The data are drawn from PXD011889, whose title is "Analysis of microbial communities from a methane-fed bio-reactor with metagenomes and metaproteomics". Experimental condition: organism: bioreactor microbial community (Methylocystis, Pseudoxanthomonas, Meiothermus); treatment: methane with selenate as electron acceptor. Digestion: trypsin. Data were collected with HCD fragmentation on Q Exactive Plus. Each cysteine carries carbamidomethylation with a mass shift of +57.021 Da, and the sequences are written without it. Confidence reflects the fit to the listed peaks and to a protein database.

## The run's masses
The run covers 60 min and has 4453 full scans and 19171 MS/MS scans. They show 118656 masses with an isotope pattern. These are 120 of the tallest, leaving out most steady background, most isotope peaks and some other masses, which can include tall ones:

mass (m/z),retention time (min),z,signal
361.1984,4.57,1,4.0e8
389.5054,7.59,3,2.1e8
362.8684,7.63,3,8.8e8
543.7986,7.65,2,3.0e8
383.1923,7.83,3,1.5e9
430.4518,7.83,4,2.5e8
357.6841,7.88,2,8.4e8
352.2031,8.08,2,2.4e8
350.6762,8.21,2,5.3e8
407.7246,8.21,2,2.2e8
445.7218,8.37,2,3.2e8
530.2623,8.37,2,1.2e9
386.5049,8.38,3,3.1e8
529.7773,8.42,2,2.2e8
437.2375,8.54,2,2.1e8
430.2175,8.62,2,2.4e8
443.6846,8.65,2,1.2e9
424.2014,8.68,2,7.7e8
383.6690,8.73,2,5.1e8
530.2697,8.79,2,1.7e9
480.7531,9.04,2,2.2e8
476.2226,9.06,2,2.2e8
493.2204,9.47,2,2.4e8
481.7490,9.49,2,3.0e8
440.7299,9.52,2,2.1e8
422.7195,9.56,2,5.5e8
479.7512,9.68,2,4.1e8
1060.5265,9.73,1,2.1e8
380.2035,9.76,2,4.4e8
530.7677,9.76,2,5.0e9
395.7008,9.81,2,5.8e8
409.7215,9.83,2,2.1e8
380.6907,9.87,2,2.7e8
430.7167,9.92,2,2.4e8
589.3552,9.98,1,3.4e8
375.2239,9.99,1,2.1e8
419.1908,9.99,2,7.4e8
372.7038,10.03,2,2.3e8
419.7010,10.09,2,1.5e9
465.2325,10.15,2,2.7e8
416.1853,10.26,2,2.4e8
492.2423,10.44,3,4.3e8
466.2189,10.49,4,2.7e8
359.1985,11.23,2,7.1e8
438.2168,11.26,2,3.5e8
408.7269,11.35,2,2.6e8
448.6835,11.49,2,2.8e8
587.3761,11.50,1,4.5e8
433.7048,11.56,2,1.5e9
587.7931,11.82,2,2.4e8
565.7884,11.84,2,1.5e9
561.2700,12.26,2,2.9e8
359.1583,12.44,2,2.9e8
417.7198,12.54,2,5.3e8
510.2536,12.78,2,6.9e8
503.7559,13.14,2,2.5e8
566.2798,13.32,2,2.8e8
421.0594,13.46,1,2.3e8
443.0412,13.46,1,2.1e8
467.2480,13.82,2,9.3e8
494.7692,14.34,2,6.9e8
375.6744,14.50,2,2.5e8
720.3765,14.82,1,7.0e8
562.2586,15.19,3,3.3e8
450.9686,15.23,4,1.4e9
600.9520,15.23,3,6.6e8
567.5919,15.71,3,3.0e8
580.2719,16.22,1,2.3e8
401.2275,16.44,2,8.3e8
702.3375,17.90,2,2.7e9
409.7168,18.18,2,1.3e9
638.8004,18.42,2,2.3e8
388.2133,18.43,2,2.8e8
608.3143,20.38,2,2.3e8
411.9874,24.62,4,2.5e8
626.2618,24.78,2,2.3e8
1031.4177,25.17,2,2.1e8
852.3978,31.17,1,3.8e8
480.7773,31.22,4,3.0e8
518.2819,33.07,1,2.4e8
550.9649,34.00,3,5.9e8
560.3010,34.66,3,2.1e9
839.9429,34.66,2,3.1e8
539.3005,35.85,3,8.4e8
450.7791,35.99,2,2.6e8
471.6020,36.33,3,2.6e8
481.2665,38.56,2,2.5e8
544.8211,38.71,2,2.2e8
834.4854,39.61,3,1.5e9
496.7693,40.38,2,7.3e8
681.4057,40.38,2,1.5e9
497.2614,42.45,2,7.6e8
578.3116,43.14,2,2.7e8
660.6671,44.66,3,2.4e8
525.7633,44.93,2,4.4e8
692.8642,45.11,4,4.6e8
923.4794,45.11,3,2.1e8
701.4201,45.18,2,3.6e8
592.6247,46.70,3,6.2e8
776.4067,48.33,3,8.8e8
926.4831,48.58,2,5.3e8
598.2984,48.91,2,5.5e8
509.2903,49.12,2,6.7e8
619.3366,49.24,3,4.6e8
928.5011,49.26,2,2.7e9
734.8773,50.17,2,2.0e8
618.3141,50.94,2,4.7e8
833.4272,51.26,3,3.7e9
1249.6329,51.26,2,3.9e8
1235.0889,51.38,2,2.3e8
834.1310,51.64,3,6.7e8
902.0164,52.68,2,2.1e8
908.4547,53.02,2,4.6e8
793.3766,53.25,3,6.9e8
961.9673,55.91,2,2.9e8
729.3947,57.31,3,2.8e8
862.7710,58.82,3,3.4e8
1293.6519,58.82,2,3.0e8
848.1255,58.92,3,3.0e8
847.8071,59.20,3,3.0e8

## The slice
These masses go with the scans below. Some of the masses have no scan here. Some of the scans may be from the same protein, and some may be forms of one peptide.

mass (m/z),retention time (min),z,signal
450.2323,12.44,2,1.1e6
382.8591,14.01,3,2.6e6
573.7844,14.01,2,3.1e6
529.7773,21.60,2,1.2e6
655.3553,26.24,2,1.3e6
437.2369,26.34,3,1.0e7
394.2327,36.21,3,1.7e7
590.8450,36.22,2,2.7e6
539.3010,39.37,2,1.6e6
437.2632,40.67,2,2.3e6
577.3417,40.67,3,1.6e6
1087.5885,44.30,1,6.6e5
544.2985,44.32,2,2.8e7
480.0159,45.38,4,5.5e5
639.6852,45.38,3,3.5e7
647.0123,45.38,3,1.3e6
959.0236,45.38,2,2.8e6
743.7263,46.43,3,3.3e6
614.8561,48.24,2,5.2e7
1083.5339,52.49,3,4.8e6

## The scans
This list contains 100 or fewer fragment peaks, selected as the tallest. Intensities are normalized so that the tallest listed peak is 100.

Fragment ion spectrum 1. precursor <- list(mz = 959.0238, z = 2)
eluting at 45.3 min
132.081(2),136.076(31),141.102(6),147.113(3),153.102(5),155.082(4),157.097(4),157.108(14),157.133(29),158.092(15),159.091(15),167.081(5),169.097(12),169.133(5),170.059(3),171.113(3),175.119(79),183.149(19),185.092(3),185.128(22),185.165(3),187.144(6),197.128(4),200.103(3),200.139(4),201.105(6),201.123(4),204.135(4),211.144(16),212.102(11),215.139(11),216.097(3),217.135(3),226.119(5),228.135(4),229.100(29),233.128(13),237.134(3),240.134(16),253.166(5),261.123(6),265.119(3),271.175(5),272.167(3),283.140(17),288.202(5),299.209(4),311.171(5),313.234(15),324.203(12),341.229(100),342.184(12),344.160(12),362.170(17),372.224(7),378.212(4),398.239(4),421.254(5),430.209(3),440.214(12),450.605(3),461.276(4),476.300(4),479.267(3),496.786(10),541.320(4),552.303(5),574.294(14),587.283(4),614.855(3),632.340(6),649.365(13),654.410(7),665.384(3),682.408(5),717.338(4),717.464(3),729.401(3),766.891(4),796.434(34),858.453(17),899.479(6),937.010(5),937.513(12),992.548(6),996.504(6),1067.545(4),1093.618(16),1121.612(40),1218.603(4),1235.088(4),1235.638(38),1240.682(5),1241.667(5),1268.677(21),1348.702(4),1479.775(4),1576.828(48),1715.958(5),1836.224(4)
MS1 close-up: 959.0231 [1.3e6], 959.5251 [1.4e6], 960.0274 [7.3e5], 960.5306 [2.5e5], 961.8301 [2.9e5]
Ion assignments:
  175.12 y1
  288.20 y2
  552.30 y4
  649.37 y5
  796.43 y6
  996.50 y8
  1067.55 y9
  1235.64 y11
  1348.70 y12
  1479.78 y13
  1576.83 y14
  185.13 b2
  341.23 b3
  682.41 b6
  461.28 b9^2+
  496.79 b10^2+
  1121.61 b11
  1268.68 b12
  157.11 y1-H2O
  158.09 y1-NH3
  271.18 y2-NH3
  372.22 y3-NH3
  632.34 y5-NH3
  1218.60 y11-NH3
  858.45 y15-NH3^2+
  324.20 b3-NH3
  421.25 b4-NH3
  665.38 b6-NH3
  157.13 a2
  313.23 a3
  654.41 a6
  1093.62 a11
  1240.68 a12
  141.10 int PA-CO
  169.10 int PA
  183.15 int LP-CO
  187.14 int TL-CO
  197.13 int TL-H2O
  201.11 int PM-CO
  211.14 int LP
  215.14 int TL
  229.10 int PM
  233.13 int PY-CO
  240.13 int PAA
  261.12 int PY
  265.12 int YT
  311.17 int PAAA
  342.18 int PML
  344.16 int PYT-H2O
  362.17 int PYT
  440.21 int PAAAE
  587.28 int PAAAEF
  136.08 Y immonium
Leading candidate: AIRPMLPAAAEFPYTLR (almost certain, 99%)
From: Polyribonucleotide nucleotidyltransferase (pnp, A0ABX6EIL4, Methylocystis rosea)

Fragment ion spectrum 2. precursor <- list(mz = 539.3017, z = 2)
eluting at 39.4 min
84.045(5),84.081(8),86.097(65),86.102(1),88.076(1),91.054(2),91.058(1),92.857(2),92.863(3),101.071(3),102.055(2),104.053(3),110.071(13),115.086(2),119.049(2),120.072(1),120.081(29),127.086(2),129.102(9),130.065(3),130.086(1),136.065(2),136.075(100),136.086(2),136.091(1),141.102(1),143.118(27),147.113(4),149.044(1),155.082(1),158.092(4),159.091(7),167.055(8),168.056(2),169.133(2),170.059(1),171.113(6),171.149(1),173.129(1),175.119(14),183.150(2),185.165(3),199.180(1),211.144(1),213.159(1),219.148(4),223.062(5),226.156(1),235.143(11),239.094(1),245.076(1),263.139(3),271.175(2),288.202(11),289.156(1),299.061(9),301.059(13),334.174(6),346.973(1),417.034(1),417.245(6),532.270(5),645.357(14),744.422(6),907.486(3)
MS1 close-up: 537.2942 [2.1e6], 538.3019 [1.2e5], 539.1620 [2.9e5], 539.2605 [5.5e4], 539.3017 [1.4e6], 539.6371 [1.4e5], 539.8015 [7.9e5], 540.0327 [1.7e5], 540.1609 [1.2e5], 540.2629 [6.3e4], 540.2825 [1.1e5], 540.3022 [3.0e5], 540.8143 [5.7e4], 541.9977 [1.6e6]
Ion assignments:
  175.12 y1
  288.20 y2
  417.25 y3
  532.27 y4
  645.36 y5
  744.42 y6
  907.49 y7
  171.11 b2
  334.17 b3
  158.09 y1-NH3
  271.18 y2-NH3
  143.12 a2
  185.17 int VI-CO
  213.16 int VI
  235.14 int YV-CO
  245.08 int DE
  263.14 int YV
  84.05 E-H2O immonium
  86.10 L/I immonium
  102.06 E immonium
  136.08 Y immonium
Leading candidate: GLYVIDEIR (almost certain, 99%)
From: Copper-binding protein (EHO51_18715, A0A3G8MDG1, Methylocystis rosea)

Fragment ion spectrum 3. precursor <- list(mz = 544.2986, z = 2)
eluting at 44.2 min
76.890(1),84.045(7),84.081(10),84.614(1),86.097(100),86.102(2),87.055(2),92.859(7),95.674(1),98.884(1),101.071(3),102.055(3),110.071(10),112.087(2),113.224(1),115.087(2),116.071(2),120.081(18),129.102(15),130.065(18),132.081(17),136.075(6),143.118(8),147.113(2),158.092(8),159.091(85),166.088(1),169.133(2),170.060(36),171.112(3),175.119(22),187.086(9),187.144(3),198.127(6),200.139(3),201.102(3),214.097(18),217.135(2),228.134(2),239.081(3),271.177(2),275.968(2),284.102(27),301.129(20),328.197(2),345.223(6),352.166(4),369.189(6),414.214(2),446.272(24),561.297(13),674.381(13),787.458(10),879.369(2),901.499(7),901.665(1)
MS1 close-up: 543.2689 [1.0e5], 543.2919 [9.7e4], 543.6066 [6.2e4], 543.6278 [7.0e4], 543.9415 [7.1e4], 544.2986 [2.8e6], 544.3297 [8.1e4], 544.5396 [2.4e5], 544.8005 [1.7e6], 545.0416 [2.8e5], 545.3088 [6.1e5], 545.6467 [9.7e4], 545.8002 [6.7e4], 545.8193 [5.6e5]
Ion assignments:
  175.12 y1
  345.22 y3
  446.27 y4
  561.30 y5
  674.38 y6
  787.46 y7
  901.50 y8
  301.13 b2
  414.21 b3
  158.09 y1-NH3
  271.18 y2-NH3
  328.20 y3-NH3
  284.10 b2-NH3
  143.12 int GI-CO
  171.11 int GI
  200.14 int NI-CO
  228.13 int NI
  86.10 L/I immonium
  87.06 N immonium
  112.09 R-NH3 immonium
  159.09 W immonium
Leading candidate: WNILDTGIR (almost certain, 99%)
From: Polyribonucleotide nucleotidyltransferase (pnp, A0ABX6EIL4, Methylocystis rosea)

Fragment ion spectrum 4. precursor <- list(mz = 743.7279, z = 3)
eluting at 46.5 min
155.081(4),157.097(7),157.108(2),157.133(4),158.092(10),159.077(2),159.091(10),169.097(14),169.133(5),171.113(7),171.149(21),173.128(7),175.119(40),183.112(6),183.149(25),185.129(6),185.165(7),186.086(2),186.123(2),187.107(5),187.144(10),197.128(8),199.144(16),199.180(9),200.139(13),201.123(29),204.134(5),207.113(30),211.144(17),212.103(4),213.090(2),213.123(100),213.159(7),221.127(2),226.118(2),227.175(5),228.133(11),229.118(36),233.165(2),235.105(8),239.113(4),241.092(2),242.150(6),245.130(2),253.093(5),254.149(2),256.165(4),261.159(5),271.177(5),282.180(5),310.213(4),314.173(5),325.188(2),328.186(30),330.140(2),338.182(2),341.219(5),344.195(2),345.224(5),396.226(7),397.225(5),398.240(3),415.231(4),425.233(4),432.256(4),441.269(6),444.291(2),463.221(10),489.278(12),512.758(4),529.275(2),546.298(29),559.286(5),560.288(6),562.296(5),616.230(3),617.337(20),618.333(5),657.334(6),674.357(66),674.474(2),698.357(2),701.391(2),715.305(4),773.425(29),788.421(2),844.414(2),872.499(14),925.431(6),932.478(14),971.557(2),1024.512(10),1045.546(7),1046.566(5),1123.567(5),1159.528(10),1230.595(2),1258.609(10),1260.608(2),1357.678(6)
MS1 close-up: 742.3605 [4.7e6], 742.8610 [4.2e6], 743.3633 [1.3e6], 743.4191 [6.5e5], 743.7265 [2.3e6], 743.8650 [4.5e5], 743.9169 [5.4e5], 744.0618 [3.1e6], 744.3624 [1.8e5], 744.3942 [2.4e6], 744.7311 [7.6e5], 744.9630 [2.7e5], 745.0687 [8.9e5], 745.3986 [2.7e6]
Ion assignments:
  175.12 y1
  345.22 y3
  432.26 y4
  489.28 y5
  546.30 y6
  617.34 y7
  674.36 y8
  773.43 y9
  872.50 y10
  971.56 y11
  1258.61 b11
  1357.68 b12
  157.11 y1-H2O
  158.09 y1-NH3
  271.18 y2-NH3
  415.23 y4-NH3
  529.28 y6-NH3
  657.33 y8-NH3
  186.09 int GAG
  228.13 int VGA
  256.17 int VVG
  314.17 int DVV
  328.19 int IVD
  463.22 int TFDV
Leading candidate: (+26)-AYAIVDHTFDVVVVGAGGSGLR (about even, 50%)
From: Succinate dehydrogenase flavoprotein subunit (F7D13_03225, A0ABX6EER9, Methylocystis rosea), if the peptide is right

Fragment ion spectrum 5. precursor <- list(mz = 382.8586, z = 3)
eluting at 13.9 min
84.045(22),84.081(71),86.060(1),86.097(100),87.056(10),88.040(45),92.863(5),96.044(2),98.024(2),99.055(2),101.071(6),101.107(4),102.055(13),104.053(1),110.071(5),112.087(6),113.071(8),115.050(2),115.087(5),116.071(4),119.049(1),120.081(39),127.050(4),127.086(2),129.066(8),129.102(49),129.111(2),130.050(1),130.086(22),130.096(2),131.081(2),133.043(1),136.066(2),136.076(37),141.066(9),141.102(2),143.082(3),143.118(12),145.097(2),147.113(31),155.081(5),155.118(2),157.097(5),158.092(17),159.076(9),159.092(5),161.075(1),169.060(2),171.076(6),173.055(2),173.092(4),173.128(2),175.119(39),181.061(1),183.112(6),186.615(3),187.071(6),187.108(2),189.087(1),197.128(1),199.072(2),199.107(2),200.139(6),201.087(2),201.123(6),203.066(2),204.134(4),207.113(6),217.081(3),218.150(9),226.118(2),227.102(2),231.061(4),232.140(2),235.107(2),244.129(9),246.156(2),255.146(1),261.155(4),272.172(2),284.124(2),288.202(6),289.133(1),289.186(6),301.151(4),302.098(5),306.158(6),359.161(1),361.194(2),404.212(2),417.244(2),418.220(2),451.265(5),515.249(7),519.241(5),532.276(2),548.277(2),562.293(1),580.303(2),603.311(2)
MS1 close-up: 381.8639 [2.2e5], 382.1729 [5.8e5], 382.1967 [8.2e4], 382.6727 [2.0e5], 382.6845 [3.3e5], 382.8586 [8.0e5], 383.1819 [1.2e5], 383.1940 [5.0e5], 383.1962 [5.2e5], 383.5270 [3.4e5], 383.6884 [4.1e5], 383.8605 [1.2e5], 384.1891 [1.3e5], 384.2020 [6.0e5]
Ion assignments:
  147.11 y1
  218.15 y2
  289.19 y3
  145.10 y3^2+
  404.21 y4
  519.24 y5
  244.13 b2
  301.15 b3
  515.25 b5
  129.10 y1-H2O
  130.09 y1-NH3
  200.14 y2-H2O
  201.12 y2-NH3
  226.12 b2-H2O
  227.10 b2-NH3
  284.12 b3-NH3
  306.16 b6-NH3^2+
  101.11 a1
  302.10 int DDA
  84.08 K-NH3 immonium
  86.10 L/I immonium
  88.04 D immonium
Leading candidate: KDGVDLDDAAK (almost certain, 99%)
From: Nitrous-oxide reductase (nosZ, A0A9W6GZE9, Methylocystis echinoides)

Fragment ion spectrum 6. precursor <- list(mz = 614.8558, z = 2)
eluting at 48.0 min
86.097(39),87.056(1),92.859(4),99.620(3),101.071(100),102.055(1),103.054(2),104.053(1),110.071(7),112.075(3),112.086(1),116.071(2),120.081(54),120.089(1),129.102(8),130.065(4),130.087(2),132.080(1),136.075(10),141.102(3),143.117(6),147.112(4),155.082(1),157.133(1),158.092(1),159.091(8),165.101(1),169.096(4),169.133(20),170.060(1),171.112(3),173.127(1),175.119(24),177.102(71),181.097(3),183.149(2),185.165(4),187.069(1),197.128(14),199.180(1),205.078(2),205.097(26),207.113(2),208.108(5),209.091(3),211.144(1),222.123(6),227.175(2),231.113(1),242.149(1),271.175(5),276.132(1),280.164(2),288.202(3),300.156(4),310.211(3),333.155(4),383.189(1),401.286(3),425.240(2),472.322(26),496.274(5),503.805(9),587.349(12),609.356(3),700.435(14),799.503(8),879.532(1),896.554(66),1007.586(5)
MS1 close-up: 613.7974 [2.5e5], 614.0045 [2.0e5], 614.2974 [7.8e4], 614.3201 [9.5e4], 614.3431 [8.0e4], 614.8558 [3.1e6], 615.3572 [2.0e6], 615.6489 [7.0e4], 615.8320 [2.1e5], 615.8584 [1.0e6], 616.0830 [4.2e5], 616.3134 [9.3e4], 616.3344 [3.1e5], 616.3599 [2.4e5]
Ion assignments:
  175.12 y1
  288.20 y2
  401.29 y3
  472.32 y4
  587.35 y5
  700.44 y6
  799.50 y7
  896.55 y8
  205.10 b2
  333.16 b3
  158.09 y1-NH3
  271.18 y2-NH3
  879.53 y8-NH3
  1007.59 y9-NH3
  503.81 y9-H2O^2+
  177.10 a2
  169.13 int PV-CO
  187.07 int DA
  197.13 int PV
  199.18 int II-CO
  227.18 int II
  276.13 int FQ
  300.16 int LDA
  310.21 int PVL
  425.24 int PVLD
  496.27 int PVLDA
  609.36 int PVLDAI
  86.10 L/I immonium
  101.07 Q immonium
  112.09 R-NH3 immonium
  120.08 F immonium
Leading candidate: GFQPVLDAIIR (about even, 50%); or GFQPVIDAIIR (about even, 50%)
From: Polyribonucleotide nucleotidyltransferase (pnp, A0ABX6EIL4, Methylocystis rosea)

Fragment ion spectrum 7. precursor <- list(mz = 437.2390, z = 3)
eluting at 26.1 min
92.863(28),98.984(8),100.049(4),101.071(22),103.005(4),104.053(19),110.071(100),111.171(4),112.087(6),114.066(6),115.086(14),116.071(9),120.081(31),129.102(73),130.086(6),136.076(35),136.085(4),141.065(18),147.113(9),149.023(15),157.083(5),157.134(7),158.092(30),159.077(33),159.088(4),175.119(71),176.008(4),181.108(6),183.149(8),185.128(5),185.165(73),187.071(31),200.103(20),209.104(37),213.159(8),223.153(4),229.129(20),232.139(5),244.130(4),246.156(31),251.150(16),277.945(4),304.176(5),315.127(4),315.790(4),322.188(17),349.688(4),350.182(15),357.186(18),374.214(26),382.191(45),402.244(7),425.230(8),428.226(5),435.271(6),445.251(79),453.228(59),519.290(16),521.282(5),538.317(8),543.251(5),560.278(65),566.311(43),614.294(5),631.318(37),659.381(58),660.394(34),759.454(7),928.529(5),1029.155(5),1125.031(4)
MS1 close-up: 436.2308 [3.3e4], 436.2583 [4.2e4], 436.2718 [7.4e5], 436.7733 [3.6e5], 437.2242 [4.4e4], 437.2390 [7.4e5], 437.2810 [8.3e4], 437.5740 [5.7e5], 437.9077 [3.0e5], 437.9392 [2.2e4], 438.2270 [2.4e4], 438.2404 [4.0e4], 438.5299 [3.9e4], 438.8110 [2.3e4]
Ion assignments:
  175.12 y1
  246.16 y2
  374.21 y3
  445.25 y4
  560.28 y5
  631.32 y6
  382.19 b3
  453.23 b4
  566.31 b5
  158.09 y1-NH3
  229.13 y2-NH3
  357.19 y3-NH3
  428.23 y4-NH3
  543.25 y5-NH3
  614.29 y6-NH3
  425.23 a4
  538.32 a5
  157.13 int AL-CO
  159.08 int AD-CO
  181.11 int HA-CO
  185.13 int AL
  187.07 int AD
  200.10 int AQ
  209.10 int HA
  251.15 int LH
  315.13 int DAQ
  322.19 int LHA
  435.27 int LHAL
  101.07 Q immonium
  104.05 M immonium
  110.07 H immonium
  112.09 R-NH3 immonium
Leading candidate: MLHALIADAQAR (almost certain, 99%)
From: Uncharacterized protein (LMG27198_26990, A0A9W6GVC9, Methylocystis echinoides)

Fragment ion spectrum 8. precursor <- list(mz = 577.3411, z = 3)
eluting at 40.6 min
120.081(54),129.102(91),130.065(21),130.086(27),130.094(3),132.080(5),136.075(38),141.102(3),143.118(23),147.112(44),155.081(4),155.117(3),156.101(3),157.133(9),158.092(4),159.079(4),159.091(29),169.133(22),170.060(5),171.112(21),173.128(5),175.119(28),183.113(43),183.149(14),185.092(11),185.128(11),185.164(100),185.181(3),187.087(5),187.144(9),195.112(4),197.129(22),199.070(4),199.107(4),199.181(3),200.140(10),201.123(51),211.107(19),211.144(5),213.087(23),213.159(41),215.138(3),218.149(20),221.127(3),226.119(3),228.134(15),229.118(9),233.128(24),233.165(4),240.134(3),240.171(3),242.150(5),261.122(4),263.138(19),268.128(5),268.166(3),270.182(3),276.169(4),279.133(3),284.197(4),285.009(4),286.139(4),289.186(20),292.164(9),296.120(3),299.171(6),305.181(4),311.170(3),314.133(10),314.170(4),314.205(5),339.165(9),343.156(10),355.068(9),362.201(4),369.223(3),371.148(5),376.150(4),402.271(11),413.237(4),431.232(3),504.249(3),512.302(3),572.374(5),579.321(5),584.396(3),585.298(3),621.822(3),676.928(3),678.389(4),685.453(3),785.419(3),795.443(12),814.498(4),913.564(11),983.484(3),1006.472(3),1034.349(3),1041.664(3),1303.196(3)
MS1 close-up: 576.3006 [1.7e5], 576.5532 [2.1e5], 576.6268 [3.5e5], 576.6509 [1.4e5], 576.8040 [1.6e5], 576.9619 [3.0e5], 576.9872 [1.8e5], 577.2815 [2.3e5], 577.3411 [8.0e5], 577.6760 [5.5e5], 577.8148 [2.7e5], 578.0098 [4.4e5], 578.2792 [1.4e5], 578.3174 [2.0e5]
Ion assignments:
  147.11 y1
  218.15 y2
  289.19 y3
  402.27 y4
  572.37 y6
  685.45 y7
  814.50 y8
  913.56 y9
  1041.66 y10
  213.16 b2
  314.21 b3
  129.10 y1-H2O
  130.09 y1-NH3
  200.14 y2-H2O
  201.12 y2-NH3
  185.16 a2
  284.20 int IAV
  296.12 int TPD-H2O
  314.13 int TPD
  314.17 int EIA
  376.15 int PDY
  413.24 int VEIA
  136.08 Y immonium
Leading candidate: LVTPDYKVEIAVIAAK (almost certain, 99%)
From: RidA family protein (LMG27198_37170, A0A9W6GXN5, Methylocystis echinoides)

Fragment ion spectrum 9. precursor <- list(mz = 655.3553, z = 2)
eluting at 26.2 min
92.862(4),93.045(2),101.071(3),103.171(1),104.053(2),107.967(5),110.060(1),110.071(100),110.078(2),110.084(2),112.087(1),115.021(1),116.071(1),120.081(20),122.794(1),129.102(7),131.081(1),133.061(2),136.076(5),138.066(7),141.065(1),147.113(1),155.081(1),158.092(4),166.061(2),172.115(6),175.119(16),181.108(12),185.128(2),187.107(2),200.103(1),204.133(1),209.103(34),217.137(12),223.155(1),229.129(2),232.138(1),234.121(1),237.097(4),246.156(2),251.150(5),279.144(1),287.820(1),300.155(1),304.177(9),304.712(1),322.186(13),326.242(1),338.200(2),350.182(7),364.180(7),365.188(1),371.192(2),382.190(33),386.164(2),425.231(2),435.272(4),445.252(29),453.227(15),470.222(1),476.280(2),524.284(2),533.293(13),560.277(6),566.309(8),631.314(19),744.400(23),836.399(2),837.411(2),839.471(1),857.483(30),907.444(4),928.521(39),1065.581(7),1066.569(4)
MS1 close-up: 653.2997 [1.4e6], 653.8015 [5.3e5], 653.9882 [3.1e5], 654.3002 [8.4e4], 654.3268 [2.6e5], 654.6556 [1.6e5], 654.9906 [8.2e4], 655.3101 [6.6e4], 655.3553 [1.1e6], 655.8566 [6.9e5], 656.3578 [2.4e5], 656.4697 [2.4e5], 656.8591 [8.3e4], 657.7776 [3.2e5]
Same neutral mass as scan 7, in a different charge state and at about the same time. Recurring here: scan 7's b3, b4, b5, y1, y2, y4, y5 and y6.
Ion assignments:
  175.12 y1
  246.16 y2
  445.25 y4
  560.28 y5
  631.31 y6
  744.40 y7
  857.48 y8
  928.52 y9
  1065.58 y10
  533.29 y10^2+
  382.19 b3
  453.23 b4
  566.31 b5
  158.09 y1-NH3
  229.13 y2-NH3
  839.47 y8-H2O
  524.28 y10-H2O^2+
  364.18 b3-H2O
  217.14 a2
  425.23 a4
  181.11 int HA-CO
  185.13 int AL
  200.10 int AQ
  209.10 int HA
  223.16 int LH-CO
  251.15 int LH
  300.16 int IAD
  322.19 int LHA
  371.19 int IADA
  386.16 int ADAQ
  435.27 int LHAL
  101.07 Q immonium
  104.05 M immonium
  110.07 H immonium
  112.09 R-NH3 immonium
Leading candidate: MLHALIADAQAR (almost certain, 99%)
From: Uncharacterized protein (LMG27198_26990, A0A9W6GVC9, Methylocystis echinoides)

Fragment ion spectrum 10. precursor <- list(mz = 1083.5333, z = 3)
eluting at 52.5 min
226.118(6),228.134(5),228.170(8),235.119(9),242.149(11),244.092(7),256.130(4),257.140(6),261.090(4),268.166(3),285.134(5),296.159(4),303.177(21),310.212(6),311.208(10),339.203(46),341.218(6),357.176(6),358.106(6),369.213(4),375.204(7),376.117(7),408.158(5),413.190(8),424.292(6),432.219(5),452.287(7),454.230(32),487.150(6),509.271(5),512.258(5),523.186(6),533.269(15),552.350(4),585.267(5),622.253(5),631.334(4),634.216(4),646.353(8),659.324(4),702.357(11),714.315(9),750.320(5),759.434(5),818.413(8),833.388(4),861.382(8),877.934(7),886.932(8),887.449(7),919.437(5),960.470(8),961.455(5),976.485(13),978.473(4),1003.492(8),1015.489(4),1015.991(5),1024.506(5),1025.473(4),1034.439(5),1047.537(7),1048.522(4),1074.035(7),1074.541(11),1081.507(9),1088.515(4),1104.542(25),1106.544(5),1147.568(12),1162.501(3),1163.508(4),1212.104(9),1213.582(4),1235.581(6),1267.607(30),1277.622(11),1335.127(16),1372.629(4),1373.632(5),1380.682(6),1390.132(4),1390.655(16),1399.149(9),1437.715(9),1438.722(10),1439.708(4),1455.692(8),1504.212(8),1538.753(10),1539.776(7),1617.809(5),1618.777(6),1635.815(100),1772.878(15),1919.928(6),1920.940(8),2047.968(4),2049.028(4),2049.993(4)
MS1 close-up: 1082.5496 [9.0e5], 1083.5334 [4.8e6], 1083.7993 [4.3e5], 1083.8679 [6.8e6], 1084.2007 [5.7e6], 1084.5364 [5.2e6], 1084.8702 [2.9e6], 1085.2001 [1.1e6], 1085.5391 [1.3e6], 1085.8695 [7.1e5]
Ion assignments:
  303.18 y3
  432.22 y4
  533.27 y5
  646.35 y6
  759.43 y7
  976.49 y9
  1047.54 y10
  1104.54 y11
  1267.61 y12
  1380.68 y13
  1437.72 y14
  1538.75 y15
  1635.82 y16
  818.41 y16^2+
  1772.88 y17
  886.93 y17^2+
  1919.93 y18
  960.47 y18^2+
  2047.97 y19
  1024.51 y19^2+
  1074.04 y20^2+
  1147.57 y21^2+
  1212.10 y22^2+
  1277.62 y23^2+
  1335.13 y24^2+
  1399.15 y25^2+
  1455.69 y26^2+
  1504.21 y27^2+
  242.15 b3
  339.20 b4
  452.29 b5
  1617.81 y16-H2O
  1618.78 y16-NH3
  877.93 y17-H2O^2+
  1015.49 y19-H2O^2+
  1015.99 y19-NH3^2+
  1390.13 y25-H2O^2+
  1390.66 y25-NH3^2+
  311.21 a4
  424.29 a5
  228.13 int VQ
  235.12 int HP
  244.09 int QD
  256.13 int PTG
  257.14 int FH-CO
  261.09 int ME
  268.17 int GLP
  285.13 int FH
  357.18 int LQD
  358.11 int DME-H2O
  369.21 int PTGI
  375.20 int FVQ
  376.12 int DME
  408.16 int MEF
  413.19 int QFH
  454.23 int PLQD
  512.26 int VQFH
  523.19 int DMEF
  585.27 int PLQDM
  714.32 int PLQDME
  1074.54 y20^2+ 13C
  1438.72 y14 13C
  1920.94 y18 13C
Leading candidate: AGLPLQDMEFVQFHPTGIYGAGCLITEGAR (almost certain, 99%)
From: Succinate dehydrogenase flavoprotein subunit (F7D13_03225, A0ABX6EER9, Methylocystis rosea)

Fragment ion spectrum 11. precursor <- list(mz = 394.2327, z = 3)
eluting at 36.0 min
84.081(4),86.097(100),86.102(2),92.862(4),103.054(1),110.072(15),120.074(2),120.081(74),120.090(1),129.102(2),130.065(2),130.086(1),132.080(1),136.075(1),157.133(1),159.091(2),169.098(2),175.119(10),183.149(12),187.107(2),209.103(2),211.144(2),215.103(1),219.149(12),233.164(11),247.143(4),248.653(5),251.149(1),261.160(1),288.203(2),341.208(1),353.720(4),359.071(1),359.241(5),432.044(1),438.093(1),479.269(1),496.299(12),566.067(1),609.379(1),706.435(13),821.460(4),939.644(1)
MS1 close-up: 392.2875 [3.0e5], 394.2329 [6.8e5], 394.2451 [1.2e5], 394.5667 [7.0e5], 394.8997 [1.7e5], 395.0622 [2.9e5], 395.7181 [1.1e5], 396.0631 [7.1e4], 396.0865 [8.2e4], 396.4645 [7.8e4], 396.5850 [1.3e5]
Ion assignments:
  175.12 y1
  288.20 y2
  359.24 y3
  496.30 y4
  248.65 y4^2+
  609.38 y5
  706.44 y6
  353.72 y6^2+
  821.46 y7
  261.16 b2
  479.27 y4-NH3
  233.16 a2
  183.15 int PI-CO
  187.11 int VD-CO
  209.10 int HA
  211.14 int PI
  215.10 int VD
  219.15 int FV-CO
  247.14 int FV
  251.15 int IH
  86.10 L/I immonium
  110.07 H immonium
  120.08 F immonium
Leading candidate: IFVDPIHALR (almost certain, 99%)
From: ATPase AAA (moxR, A0A9W6GYU7, Methylocystis echinoides)

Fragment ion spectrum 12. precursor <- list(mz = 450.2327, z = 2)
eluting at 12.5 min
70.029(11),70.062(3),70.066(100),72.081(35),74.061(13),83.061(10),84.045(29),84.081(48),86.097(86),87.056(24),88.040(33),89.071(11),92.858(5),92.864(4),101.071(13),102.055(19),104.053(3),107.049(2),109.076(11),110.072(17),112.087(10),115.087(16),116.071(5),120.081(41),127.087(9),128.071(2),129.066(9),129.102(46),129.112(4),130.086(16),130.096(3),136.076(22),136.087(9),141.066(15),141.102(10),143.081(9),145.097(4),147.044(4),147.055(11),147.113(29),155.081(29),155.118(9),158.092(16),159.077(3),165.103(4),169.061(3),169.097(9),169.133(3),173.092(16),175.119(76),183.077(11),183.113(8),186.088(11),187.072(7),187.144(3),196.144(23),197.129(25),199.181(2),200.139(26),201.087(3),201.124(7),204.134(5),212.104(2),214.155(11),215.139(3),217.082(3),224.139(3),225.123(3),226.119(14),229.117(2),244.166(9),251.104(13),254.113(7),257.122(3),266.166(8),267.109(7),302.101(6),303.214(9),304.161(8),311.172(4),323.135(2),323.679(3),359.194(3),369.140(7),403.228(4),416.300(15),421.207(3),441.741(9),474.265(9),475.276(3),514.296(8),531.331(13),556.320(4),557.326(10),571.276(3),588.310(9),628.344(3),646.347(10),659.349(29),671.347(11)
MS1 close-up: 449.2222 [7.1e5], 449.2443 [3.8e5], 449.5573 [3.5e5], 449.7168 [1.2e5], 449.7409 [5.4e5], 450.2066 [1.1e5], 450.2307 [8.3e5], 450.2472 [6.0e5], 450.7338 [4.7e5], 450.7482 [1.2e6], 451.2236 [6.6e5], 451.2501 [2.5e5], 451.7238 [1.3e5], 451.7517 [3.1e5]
Ion assignments:
  175.12 y1
  303.21 y2
  416.30 y3
  531.33 y4
  266.17 y4^2+
  646.35 y5
  323.68 y5^2+
  359.19 y6^2+
  183.08 b2
  254.11 b3
  369.14 b4
  158.09 y1-NH3
  514.30 y4-NH3
  628.34 y5-H2O
  84.05 a1
  155.08 a2
  226.12 a3
  84.08 K-NH3 immonium
  86.10 L/I immonium
  88.04 D immonium
  101.07 Q immonium
  112.09 R-NH3 immonium
  129.11 R immonium
Leading candidate: (pyro)-QAADDLKR (more likely than not, 75%)
From: Glycine--tRNA ligase beta subunit (glyS, A0ABX6EF92, Methylocystis rosea), if the peptide is right

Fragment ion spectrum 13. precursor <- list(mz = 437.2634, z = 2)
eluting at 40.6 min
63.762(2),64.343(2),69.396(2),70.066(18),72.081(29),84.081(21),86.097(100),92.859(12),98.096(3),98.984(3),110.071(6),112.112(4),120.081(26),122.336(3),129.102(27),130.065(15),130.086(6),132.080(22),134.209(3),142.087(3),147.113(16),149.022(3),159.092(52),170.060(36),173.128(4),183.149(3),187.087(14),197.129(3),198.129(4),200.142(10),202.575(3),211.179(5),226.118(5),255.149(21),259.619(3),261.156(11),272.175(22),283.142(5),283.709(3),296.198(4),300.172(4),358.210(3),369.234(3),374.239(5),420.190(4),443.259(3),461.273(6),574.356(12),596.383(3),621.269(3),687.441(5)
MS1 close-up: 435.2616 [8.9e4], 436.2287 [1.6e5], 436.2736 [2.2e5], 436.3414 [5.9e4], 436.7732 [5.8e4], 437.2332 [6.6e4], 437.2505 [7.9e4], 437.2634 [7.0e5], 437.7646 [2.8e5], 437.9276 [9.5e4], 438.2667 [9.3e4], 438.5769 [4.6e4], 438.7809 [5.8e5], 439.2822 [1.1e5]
Ion assignments:
  147.11 y1
  261.16 y2
  374.24 y3
  461.27 y4
  574.36 y5
  687.44 y6
  300.17 b2
  129.10 y1-H2O
  130.09 y1-NH3
  443.26 y4-H2O
  272.18 a2
  84.08 K-NH3 immonium
  86.10 L/I immonium
  159.09 W immonium
Leading candidate: WLLSLNK (almost certain, 99%)
From: Nitrous-oxide reductase (nosZ, A0A9W6GZE9, Methylocystis echinoides)

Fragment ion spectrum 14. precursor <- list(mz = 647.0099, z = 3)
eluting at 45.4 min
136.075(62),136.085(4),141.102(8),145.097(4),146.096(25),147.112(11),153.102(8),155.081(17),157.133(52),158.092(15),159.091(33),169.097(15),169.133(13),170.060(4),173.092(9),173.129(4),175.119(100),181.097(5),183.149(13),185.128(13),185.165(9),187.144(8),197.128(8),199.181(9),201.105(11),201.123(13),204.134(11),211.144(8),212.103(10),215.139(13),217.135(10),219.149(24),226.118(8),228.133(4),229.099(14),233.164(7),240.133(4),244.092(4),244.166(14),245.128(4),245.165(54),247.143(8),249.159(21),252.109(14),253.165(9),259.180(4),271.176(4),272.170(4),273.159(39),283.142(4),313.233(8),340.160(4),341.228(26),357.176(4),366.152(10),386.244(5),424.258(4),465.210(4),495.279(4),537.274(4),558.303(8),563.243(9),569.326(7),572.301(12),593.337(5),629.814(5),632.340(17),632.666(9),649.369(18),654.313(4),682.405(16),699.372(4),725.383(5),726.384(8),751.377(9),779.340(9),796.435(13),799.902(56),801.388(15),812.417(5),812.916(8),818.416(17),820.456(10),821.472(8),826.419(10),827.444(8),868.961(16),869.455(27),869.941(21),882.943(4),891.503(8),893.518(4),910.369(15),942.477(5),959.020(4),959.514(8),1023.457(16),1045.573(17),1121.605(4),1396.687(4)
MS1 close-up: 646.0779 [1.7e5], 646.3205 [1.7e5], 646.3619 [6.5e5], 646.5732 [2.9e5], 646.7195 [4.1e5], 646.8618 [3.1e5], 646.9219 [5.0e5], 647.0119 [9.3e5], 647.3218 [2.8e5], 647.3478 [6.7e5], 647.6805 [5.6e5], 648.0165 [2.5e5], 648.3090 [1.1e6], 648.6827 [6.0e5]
Relative to scan 1, this peptide measures about 21.97 Da heavier. Shared peaks include scan 1's b2, b3, b6, y1, y5 and y6.
Ion assignments:
  175.12 y1
  649.37 y5
  796.44 y6
  751.38 y13^2+
  799.90 y14^2+
  185.13 b2
  341.23 b3
  569.33 b5
  682.41 b6
  572.30 b11^2+
  826.42 b15^2+
  158.09 y1-NH3
  271.18 y2-NH3
  632.34 y5-NH3
  157.13 a2
  313.23 a3
  240.13 int PAA
  136.08 Y immonium
Leading candidate: AIRPMLPAAAEFPYTLR with a sodium ion in place of a proton (+21.982 Da); the site is not settled (highly likely, 90%)
From: Polyribonucleotide nucleotidyltransferase (pnp, A0ABX6EIL4, Methylocystis rosea)

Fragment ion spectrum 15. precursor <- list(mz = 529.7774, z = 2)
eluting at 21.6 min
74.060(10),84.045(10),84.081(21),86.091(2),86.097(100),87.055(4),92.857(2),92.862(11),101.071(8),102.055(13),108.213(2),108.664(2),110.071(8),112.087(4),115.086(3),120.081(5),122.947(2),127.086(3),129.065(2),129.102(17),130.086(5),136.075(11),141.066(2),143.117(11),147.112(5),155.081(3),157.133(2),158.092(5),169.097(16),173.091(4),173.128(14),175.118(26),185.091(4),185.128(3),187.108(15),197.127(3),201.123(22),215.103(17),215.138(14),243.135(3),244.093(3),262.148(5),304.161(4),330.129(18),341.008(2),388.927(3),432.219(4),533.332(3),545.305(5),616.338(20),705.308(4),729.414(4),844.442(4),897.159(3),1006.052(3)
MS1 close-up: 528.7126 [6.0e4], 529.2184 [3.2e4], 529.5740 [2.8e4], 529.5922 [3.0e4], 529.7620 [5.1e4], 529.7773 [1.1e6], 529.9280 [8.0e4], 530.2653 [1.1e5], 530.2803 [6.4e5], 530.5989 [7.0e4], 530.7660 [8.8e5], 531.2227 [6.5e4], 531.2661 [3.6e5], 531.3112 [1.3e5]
Ion assignments:
  175.12 y1
  304.16 y2
  432.22 y3
  545.31 y4
  616.34 y5
  729.41 y6
  844.44 y7
  215.10 b2
  330.13 b3
  158.09 y1-NH3
  187.11 a2
  157.13 int IA-CO
  185.13 int IA
  84.05 E-H2O immonium
  86.10 L/I immonium
  101.07 Q immonium
  102.06 E immonium
  112.09 R-NH3 immonium
Leading candidate: VDDIALQER (almost certain, 99%)
From: DNA ligase (ligA, A0A9W6GRT7, Methylocystis echinoides)

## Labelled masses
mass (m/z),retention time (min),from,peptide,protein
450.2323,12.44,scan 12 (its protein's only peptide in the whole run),(pyro)-QAADDLKR (uncertain),"glyS, if the peptide is right (rests on one peptide)"
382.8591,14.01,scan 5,KDGVDLDDAAK,nosZ
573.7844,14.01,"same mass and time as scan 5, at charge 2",KDGVDLDDAAK,nosZ
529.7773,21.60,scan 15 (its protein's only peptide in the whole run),VDDIALQER,ligA (rests on one peptide)
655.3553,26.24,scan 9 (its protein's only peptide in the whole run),MLHALIADAQAR,Uncharacterized protein (A0A9W6GVC9) (rests on one peptide)
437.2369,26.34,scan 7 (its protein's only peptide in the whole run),MLHALIADAQAR,Uncharacterized protein (A0A9W6GVC9) (rests on one peptide)
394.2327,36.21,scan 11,IFVDPIHALR,moxR
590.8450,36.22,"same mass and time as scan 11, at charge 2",IFVDPIHALR,moxR
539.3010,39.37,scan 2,GLYVIDEIR,Copper-binding protein (A0A3G8MDG1)
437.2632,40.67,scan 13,WLLSLNK,nosZ
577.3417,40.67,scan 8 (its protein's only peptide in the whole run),LVTPDYKVEIAVIAAK,RidA family protein (A0A9W6GXN5) (rests on one peptide)
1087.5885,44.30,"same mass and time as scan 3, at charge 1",WNILDTGIR,pnp
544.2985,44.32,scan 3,WNILDTGIR,pnp
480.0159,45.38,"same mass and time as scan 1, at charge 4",AIRPMLPAAAEFPYTLR,pnp
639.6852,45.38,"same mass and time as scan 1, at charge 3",AIRPMLPAAAEFPYTLR,pnp
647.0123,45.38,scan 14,AIRPMLPAAAEFPYTLR with a sodium ion in place of a proton (+21.982 Da) (unlocalised),pnp
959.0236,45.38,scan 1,AIRPMLPAAAEFPYTLR,pnp
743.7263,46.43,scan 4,(+26)-AYAIVDHTFDVVVVGAGGSGLR (uncertain),"Succinate dehydrogenase flavoprotein subunit (A0ABX6EER9), if the peptide is right"
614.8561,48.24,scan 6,GFQPVLDAIIR (I or L uncertain),pnp
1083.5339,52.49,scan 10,AGLPLQDMEFVQFHPTGIYGAGCLITEGAR,Succinate dehydrogenase flavoprotein subunit (A0ABX6EER9)

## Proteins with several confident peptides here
- Scans 1, 3, 6 and 14: 3 peptides of Polyribonucleotide nucleotidyltransferase (pnp, A0ABX6EIL4, Methylocystis rosea). These scans cover residues 211-221, 308-316 and 411-427 of its 716 residues.
- Scans 5 and 13: 2 peptides of Nitrous-oxide reductase (nosZ, A0A9W6GZE9, Methylocystis echinoides). These scans cover residues 452-458 and 530-540 of its 642 residues.